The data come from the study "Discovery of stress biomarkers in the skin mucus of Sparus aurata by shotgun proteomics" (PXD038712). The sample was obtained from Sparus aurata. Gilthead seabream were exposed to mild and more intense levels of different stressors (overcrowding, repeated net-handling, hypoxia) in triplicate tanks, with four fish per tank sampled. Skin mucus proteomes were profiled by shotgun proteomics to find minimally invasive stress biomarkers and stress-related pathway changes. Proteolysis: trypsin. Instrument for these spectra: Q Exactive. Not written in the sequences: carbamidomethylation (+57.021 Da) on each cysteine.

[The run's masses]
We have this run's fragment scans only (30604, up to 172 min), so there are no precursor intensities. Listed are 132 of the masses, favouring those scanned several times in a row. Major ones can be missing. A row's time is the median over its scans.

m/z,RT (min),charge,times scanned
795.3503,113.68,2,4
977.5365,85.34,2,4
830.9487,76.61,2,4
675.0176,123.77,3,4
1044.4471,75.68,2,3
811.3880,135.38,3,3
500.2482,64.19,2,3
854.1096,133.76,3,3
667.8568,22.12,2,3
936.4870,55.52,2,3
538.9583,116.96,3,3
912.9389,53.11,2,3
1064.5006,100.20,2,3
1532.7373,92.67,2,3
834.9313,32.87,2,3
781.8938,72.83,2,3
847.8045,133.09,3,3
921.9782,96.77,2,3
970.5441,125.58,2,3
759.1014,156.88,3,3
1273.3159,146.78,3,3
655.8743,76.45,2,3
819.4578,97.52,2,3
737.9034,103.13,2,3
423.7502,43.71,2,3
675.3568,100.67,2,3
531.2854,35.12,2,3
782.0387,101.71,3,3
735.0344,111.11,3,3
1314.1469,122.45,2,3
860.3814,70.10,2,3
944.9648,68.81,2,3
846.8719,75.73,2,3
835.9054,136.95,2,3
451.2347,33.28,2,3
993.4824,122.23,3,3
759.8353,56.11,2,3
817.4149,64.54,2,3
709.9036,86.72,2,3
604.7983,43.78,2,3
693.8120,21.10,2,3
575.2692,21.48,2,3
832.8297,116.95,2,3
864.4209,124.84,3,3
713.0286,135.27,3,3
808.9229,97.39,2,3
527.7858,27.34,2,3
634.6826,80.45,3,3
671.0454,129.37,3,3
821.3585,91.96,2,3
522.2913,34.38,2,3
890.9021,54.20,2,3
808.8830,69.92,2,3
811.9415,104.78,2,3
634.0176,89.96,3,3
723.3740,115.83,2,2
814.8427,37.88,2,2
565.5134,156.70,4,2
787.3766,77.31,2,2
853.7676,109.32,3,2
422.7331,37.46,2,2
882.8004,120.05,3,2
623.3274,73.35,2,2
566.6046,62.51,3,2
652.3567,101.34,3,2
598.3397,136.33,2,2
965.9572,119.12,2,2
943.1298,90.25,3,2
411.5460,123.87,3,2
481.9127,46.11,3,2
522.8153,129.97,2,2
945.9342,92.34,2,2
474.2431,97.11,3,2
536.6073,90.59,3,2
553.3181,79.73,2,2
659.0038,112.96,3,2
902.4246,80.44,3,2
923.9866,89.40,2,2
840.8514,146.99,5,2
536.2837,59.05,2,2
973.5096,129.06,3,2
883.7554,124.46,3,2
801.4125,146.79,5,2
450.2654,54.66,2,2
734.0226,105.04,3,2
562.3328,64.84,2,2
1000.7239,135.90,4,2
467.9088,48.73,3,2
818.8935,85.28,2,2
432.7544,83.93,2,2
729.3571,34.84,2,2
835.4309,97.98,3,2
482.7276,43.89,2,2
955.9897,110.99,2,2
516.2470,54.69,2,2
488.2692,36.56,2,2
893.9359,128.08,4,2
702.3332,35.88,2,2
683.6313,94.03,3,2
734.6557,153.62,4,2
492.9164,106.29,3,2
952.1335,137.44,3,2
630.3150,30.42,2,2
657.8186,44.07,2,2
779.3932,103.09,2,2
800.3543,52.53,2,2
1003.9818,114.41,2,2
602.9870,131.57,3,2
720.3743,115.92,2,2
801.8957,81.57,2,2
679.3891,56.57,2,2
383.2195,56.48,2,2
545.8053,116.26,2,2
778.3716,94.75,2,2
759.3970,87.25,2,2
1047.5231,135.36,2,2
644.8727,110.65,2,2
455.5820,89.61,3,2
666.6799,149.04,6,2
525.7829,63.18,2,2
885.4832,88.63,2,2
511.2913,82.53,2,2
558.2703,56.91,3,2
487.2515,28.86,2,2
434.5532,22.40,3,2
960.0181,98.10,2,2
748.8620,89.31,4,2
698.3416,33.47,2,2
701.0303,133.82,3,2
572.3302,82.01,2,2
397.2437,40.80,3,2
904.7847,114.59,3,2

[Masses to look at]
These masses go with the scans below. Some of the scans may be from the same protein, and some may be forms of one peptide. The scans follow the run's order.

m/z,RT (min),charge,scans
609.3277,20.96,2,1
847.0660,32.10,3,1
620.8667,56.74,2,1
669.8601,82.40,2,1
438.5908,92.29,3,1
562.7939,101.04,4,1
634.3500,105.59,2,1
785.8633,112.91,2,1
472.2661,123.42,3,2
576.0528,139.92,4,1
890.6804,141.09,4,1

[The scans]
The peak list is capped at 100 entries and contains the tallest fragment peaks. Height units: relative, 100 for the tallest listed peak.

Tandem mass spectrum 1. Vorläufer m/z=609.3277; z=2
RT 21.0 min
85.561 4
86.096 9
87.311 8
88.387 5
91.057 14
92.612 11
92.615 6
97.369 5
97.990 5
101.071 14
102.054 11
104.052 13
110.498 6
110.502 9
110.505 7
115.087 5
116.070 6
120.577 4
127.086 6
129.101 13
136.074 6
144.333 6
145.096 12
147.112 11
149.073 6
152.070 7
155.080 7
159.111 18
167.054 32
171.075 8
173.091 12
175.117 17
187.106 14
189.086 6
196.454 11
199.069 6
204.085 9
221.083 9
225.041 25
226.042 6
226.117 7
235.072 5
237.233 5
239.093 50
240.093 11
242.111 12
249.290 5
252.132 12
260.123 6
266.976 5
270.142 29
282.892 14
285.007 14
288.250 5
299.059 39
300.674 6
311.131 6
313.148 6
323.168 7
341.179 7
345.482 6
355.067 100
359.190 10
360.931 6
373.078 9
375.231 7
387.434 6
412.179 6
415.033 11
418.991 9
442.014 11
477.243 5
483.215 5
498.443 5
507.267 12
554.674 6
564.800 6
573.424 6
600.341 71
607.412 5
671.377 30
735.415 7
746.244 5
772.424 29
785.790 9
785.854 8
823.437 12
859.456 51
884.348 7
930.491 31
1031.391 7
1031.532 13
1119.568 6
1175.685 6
Match: VSTASTAPQTVR, 99%
Ions assigned: Q immonium (101.071), a2 (159.111), y1 (175.117), b2 (187.106), int. STA-18 (242.111), int. STA (260.123), b3-18 (270.142), b4-18 (341.179), b4 (359.190), y3 (375.231), y10-18^2 (507.267), y5 (600.341), y6 (671.377), y7 (772.424), y8 (859.456), y9 (930.491), y10 (1031.532)

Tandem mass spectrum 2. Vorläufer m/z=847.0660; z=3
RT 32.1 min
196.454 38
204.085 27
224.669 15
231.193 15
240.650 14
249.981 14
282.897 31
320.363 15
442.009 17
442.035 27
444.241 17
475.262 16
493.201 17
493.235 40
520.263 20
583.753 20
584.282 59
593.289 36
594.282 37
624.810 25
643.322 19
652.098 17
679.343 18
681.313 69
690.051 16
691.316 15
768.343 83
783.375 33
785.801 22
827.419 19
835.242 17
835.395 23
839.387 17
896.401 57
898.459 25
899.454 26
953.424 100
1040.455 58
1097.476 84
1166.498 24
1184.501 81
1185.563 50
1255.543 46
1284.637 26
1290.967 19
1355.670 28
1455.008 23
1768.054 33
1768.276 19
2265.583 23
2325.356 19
Match: KLDSPGGATAGTEVASGSGGASSTGSSSR, 99%
Ions assigned: b4 (444.241), y5 (493.235), y14-18^2 (583.753), b13-18^2 (584.282), b13^2 (593.289), y6 (594.282), y7 (681.313), y8 (768.343), b9 (827.419), y9 (839.387), y10 (896.401), b10 (898.459), y11 (953.424), y12 (1040.455), y13 (1097.476), y14-18 (1166.498), y14 (1184.501), b13 (1185.563), y15 (1255.543), b14 (1284.637), b15 (1355.670)

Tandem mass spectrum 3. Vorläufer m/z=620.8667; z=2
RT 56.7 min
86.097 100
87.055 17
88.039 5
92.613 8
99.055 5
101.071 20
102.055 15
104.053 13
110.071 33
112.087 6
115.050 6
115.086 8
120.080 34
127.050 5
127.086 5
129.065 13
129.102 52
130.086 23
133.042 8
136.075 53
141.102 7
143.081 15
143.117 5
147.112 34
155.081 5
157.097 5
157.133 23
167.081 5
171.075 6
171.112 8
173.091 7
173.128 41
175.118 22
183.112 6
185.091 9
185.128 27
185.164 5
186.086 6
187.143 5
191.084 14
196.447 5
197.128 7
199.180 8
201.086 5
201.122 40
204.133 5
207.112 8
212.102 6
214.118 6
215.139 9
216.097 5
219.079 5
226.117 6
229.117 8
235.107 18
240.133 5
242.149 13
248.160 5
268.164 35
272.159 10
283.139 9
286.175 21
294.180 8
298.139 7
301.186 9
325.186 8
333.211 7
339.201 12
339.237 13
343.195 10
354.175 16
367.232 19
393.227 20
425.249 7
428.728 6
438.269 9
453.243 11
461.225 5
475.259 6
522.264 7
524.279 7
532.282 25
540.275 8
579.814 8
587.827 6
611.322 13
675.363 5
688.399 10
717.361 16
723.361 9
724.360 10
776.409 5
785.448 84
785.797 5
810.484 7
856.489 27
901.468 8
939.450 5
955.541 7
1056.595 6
Match: ALTVAPGGAAVSVK, 99%
Ions assigned: L/I immonium (86.097), y1-18 (129.102), y1-17 (130.086), y1 (147.112), a2 (157.133), b2 (185.128), int. GGA (186.086), int. PGG (212.102), int. APG (226.117), int. AAV (242.149), b3-18 (268.164), int. TVA (272.159), int. APGG (283.139), b3 (286.175), int. VAPG (325.186), y3 (333.211), int. PGGAA (354.175), b4-18 (367.232), y9^2 (393.227), b5-18 (438.269), int. PGGAAV (453.243), y8 (688.399), y9 (785.448), y10 (856.489), y12 (1056.595)

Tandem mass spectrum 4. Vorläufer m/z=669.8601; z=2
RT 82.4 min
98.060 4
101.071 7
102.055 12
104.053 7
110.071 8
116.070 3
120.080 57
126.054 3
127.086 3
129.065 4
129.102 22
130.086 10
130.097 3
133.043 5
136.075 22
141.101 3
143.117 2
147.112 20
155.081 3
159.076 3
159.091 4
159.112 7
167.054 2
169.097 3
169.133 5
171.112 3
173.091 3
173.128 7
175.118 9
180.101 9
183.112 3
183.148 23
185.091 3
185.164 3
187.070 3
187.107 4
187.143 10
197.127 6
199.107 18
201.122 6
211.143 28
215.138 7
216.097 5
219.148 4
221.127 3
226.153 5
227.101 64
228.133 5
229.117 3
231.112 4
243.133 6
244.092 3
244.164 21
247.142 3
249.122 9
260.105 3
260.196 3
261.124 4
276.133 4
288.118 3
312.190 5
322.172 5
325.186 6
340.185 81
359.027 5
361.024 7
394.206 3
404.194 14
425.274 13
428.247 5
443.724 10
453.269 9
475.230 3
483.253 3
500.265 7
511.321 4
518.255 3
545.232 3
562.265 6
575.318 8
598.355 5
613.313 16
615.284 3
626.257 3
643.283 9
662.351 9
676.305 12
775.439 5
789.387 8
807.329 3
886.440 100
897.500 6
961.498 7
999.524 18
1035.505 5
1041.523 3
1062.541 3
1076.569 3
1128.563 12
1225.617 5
Match: LPELPLNSACPK, 99%
Ions assigned: E immonium (102.055), y1-18 (129.102), y1-17 (130.086), C(cam) immonium (133.043), y1 (147.112), int. SA (159.076), a2 (183.148), int. PE-28 (199.107), b2 (211.143), int. EL-28 (215.138), y2-18 (226.153), int. PE (227.101), int. LN (228.133), int. EL (243.133), y2 (244.164), a3 (312.190), b3-18 (322.172), int. PLN (325.186), b3 (340.185), y3 (404.194), a4 (425.274), y8^2 (443.724), b4 (453.269), y4 (475.230), int. PLNSA (483.253), y9^2 (500.265), y5-17 (545.232), y5 (562.265), y11^2 (613.313), int. PLNSAC (643.283), y6 (676.305), y7 (789.387), y8 (886.440), y9 (999.524), y10 (1128.563), y11 (1225.617)

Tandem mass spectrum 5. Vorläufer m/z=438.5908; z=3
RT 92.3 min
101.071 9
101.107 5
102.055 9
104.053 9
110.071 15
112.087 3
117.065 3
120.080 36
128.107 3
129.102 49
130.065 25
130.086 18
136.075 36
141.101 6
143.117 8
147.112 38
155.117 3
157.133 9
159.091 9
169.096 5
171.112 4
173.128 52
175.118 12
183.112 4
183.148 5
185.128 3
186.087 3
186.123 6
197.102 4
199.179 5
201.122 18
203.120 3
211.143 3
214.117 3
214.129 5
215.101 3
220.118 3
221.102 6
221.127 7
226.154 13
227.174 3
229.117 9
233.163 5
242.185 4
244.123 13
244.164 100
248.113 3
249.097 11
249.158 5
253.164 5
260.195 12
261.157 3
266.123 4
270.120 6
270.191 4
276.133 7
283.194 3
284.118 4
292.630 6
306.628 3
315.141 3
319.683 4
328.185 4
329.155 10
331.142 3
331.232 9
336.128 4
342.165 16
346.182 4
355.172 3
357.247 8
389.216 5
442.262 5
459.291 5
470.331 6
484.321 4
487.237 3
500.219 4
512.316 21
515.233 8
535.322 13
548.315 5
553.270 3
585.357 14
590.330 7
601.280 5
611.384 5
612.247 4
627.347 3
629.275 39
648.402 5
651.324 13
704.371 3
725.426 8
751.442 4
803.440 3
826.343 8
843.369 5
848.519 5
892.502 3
Match: SIQHSLIFQIK, 99%
Ions assigned: Q immonium (101.071), K immonium (101.107), H immonium (110.071), F immonium (120.080), y1-18 (129.102), y1-17 (130.086), y1 (147.112), a2 (173.128), b2-18 (183.112), b2 (201.122), y2-18 (242.185), y2 (260.195), int. IFQ (389.216), y4 (535.322), y9-18^2 (548.315), b5 (553.270), y5 (648.402), y7 (848.519)
Another precursor seems to contribute: GRDWNVDLIPK [z=3] - b2 (214.129), y2 (244.164), b3 (329.155), y3 (357.247), y4 (470.331), b4 (515.233), y5 (585.357), b5 (629.275), b7 (843.369)

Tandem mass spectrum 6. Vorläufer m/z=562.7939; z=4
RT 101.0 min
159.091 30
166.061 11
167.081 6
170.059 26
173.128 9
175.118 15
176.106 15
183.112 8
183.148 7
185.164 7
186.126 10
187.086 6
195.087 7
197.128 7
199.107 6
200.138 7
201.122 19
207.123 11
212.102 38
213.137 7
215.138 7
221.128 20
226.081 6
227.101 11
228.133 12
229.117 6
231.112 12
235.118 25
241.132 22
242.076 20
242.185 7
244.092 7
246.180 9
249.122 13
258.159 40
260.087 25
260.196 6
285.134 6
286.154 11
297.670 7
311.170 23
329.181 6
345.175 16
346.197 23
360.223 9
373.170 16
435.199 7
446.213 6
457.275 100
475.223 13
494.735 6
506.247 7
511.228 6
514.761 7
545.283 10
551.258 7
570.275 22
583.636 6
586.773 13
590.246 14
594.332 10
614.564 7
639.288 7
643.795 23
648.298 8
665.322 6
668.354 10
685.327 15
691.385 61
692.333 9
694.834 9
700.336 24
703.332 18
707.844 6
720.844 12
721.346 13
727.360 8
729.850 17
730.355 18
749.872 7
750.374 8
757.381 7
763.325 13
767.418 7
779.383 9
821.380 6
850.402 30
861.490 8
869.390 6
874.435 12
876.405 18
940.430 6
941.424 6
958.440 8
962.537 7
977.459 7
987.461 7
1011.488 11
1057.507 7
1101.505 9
Match: GSDLKPEFHQFTAVPHPNVK, 99%
Ions assigned: b3-18 (242.076), y2 (246.180), b3 (260.087), y5^2 (297.670), int. PNV (311.170), a4 (345.175), y6^2 (346.197), y3 (360.223), b4 (373.170), int. PHPN (446.213), y4 (457.275), b9^2 (506.247), int. PEFH (511.228), int. PHPNV (545.283), b10^2 (570.275), y5 (594.332), int. PEFHQ (639.288), b12-18^2 (685.327), y6 (691.385), b13-18^2 (720.844), b13-18^2+i (721.346), b7 (727.360), b13^2 (729.850), b13^2+i (730.355), b14^2 (779.383), y8 (861.490), b8 (874.435), y9 (962.537), b9 (1011.488)

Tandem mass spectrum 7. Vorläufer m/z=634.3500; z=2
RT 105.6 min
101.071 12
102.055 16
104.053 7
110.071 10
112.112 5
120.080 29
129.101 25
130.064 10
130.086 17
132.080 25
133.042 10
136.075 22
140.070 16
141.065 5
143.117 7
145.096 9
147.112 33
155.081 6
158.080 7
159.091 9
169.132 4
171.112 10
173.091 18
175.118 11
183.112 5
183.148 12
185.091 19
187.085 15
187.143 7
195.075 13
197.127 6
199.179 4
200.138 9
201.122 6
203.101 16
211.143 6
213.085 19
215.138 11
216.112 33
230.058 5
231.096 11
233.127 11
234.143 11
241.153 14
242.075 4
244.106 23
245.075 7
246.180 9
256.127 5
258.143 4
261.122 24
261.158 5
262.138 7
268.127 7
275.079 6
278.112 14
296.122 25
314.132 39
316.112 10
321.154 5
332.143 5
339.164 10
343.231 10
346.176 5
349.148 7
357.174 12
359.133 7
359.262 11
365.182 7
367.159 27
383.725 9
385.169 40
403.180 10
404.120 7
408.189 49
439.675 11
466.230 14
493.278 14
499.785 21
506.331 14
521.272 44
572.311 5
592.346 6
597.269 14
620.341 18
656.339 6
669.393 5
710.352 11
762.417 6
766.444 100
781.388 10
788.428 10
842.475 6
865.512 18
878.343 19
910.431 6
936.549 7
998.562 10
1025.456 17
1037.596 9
Match: ETTAVPYFLVK, 99%
Ions assigned: a1 (102.055), F immonium (120.080), y1-18 (129.101), y1-17 (130.086), Y immonium (136.075), y1 (147.112), a2 (203.101), b2-18 (213.085), b2 (231.096), y2 (246.180), b3-18 (314.132), b3 (332.143), y3 (359.262), y6^2 (383.725), b4-18 (385.169), b4 (403.180), int. PYF (408.189), y4 (506.331), int. PYFL (521.272), int. PYFLV (620.341), y5 (669.393), y6 (766.444), y7 (865.512), y8 (936.549), y9 (1037.596)
Another precursor seems to contribute: GWDEAIMTMSK [z=2] - y2 (234.143), b2 (244.106), b3 (359.133), y3 (365.182), y4 (466.230), y5 (597.269), y6 (710.352), y7 (781.388), y8 (910.431), y9 (1025.456)

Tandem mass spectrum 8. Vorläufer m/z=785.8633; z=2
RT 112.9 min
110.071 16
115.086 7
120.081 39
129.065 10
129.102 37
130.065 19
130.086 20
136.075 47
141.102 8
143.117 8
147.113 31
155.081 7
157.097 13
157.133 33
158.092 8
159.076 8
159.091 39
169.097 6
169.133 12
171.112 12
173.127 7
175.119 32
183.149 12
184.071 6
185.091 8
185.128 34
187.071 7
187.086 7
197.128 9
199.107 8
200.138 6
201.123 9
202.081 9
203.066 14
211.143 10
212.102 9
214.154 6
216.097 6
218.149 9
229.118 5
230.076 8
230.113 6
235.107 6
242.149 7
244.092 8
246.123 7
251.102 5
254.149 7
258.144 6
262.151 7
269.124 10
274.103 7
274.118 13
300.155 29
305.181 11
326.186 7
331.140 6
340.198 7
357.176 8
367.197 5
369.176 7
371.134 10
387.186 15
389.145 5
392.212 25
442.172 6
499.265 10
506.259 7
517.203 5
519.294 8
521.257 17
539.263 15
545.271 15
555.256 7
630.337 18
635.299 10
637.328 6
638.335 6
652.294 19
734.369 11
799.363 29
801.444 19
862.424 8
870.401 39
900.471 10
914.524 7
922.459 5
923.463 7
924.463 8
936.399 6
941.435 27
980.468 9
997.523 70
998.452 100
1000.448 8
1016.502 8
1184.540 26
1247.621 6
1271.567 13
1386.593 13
Match: LADSWGAAFMESSAK, 99%
Ions assigned: F immonium (120.081), int. GA (129.065), y1-18 (129.102), y1-17 (130.086), y1 (147.113), a2 (157.133), int. SA (159.076), W immonium (159.091), b2 (185.128), int. AD (187.071), y2-18 (200.138), y2-17 (201.123), int. DS (203.066), y2 (218.149), int. SW-28 (246.123), int. ADS (274.103), int. SW (274.118), b3 (300.155), y3 (305.181), int. SWG (331.140), b4-18 (369.176), int. DSW-18 (371.134), b4 (387.186), int. DSW (389.145), y4 (392.212), y5 (521.257), b5-18 (555.256), y6 (652.294), y7 (799.363), y8 (870.401), y9 (941.435), y10 (998.452), y11 (1184.540), y12 (1271.567), y13 (1386.593)

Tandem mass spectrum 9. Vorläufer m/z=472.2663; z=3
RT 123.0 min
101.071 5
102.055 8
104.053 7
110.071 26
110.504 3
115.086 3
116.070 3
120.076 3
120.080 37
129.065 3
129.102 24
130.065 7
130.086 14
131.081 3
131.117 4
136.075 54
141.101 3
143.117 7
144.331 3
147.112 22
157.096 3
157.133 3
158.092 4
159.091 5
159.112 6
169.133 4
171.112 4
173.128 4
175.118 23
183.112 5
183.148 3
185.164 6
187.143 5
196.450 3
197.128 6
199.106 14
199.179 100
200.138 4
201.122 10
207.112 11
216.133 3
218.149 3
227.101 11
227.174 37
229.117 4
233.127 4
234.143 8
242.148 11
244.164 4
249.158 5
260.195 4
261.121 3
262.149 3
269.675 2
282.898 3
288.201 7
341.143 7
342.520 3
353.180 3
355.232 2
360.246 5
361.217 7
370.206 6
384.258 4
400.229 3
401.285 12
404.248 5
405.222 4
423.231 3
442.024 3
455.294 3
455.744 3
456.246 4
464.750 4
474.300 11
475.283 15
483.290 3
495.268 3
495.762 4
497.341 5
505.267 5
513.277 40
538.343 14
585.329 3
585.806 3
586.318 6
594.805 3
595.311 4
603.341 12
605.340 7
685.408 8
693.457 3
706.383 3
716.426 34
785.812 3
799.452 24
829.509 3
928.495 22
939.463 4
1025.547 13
Match: LLYPENFHLLR, 99%
Ions assigned: E immonium (102.055), H immonium (110.071), F immonium (120.080), Y immonium (136.075), y1-17 (158.092), y1 (175.118), int. PE-28 (199.106), a2 (199.179), int. PE (227.101), b2 (227.174), int. YP-28 (233.127), int. YP (261.121), y4^2 (269.675), y2 (288.201), int. PEN (341.143), y8^3 (342.520), y3-17 (384.258), y6^2 (400.229), y3 (401.285), y7-18^2 (455.744), y7^2 (464.750), y8^2 (513.277), y4 (538.343), y9-18^2 (585.806), y9^2 (594.805), y5 (685.408), y6 (799.452), y7 (928.495), y8 (1025.547)

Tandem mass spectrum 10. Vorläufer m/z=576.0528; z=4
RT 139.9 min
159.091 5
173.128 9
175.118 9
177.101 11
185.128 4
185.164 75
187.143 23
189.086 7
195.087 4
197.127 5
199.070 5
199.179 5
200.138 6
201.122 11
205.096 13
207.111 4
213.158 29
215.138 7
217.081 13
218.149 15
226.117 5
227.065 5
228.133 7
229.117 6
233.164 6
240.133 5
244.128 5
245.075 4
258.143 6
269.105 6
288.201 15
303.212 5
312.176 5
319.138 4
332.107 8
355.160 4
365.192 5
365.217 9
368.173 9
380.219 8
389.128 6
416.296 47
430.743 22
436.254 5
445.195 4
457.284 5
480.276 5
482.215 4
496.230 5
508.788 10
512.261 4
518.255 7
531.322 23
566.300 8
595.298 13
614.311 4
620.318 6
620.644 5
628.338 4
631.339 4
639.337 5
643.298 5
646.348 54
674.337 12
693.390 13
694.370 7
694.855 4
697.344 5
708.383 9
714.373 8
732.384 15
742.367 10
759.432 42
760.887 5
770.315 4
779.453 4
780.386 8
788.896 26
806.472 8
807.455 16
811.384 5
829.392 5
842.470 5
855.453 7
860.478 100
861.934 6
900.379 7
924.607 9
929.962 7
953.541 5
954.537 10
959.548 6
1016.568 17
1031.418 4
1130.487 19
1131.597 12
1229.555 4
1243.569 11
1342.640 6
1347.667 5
Match: VLVMHGGLFSEDGVTLDDLRK, 99%
Ions assigned: int. VT-28 (173.128), a2 (185.164), int. TL-28 (187.143), int. SE-28 (189.086), int. HG (195.087), int. TL-18 (197.127), int. SE-18 (199.070), y3-17^2 (200.138), int. VT (201.122), b2 (213.158), int. TL (215.138), int. SE (217.081), int. ED-18 (227.065), int. GGL (228.133), int. LD (229.117), int. GVT-18 (240.133), int. ED (245.075), int. GVT (258.143), int. MH (269.105), y2 (303.212), int. SED (332.107), int. HGGL (365.192), int. VMH (368.173), y6^2 (380.219), int. SEDG (389.128), y3 (416.296), y7^2 (430.743), y8^2 (480.276), y9^2 (508.788), y4 (531.322), y10^2 (566.300), y5-18 (628.338), y5 (646.348), y12^2 (674.337), b7 (694.370), y6 (759.432), a8 (779.453), b8 (807.455), y7-18 (842.470), y7 (860.478), y17^2 (929.962), y8 (959.548), y9 (1016.568), y10 (1131.597), b13 (1342.640), y12 (1347.667)

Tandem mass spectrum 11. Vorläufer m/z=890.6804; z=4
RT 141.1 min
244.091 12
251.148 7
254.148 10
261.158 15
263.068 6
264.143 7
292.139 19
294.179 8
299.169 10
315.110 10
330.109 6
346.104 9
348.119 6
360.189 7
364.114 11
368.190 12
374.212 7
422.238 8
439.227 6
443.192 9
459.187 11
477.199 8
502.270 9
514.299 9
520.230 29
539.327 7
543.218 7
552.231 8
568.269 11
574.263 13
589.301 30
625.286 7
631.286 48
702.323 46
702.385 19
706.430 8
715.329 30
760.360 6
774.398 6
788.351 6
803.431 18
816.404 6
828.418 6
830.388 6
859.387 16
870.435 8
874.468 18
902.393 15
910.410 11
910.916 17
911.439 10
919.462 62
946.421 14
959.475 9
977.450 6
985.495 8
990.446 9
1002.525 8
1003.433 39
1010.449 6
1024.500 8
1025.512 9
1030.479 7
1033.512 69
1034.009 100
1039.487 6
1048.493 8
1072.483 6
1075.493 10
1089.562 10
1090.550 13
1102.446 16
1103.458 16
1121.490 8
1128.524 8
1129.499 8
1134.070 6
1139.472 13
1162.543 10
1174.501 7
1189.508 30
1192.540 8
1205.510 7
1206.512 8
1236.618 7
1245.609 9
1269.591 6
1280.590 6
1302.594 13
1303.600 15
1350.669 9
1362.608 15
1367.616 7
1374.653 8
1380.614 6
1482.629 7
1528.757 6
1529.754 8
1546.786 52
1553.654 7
Match: no confident match

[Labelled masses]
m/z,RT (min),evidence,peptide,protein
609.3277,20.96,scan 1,VSTASTAPQTVR,Si:dkey-219c3.2 (A0A671TFJ2)
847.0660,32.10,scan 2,KLDSPGGATAGTEVASGSGGASSTGSSSR,Si:dkey-219c3.2 (A0A671TFJ2)
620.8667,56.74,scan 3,ALTVAPGGAAVSVK,Si:dkey-219c3.2 (A0A671TFJ2)
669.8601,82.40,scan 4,LPELPLNSACPK,ATG7
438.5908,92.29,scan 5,SIQHSLIFQIK,ATG7
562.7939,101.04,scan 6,GSDLKPEFHQFTAVPHPNVK,PPP5C
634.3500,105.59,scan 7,ETTAVPYFLVK,ATG7
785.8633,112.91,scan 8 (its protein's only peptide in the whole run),LADSWGAAFMESSAK,rhebl1 (rests on one peptide)
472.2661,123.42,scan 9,LLYPENFHLLR,PPP5C
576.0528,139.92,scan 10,VLVMHGGLFSEDGVTLDDLRK,PPP5C
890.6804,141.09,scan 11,no label,-

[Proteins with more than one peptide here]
- Scans 1, 2 and 3: 3 peptides of Si:dkey-219c3.2 (LOC115586894, A0A671TFJ2). These scans cover residues 445-456, 477-490 and 925-953 of its 990 residues.
- Scans 4, 5 and 7: 3 peptides of Ubiquitin-like modifier-activating enzyme ATG7 (ATG7, A0A671W3V5). These scans cover residues 196-206 and 281-303 of its 720 residues.
- Scans 6, 9 and 10: 3 peptides of Serine/threonine-protein phosphatase (PPP5C, A0A671WSR5). These scans cover residues 283-293, 340-360 and 458-477 of its 491 residues.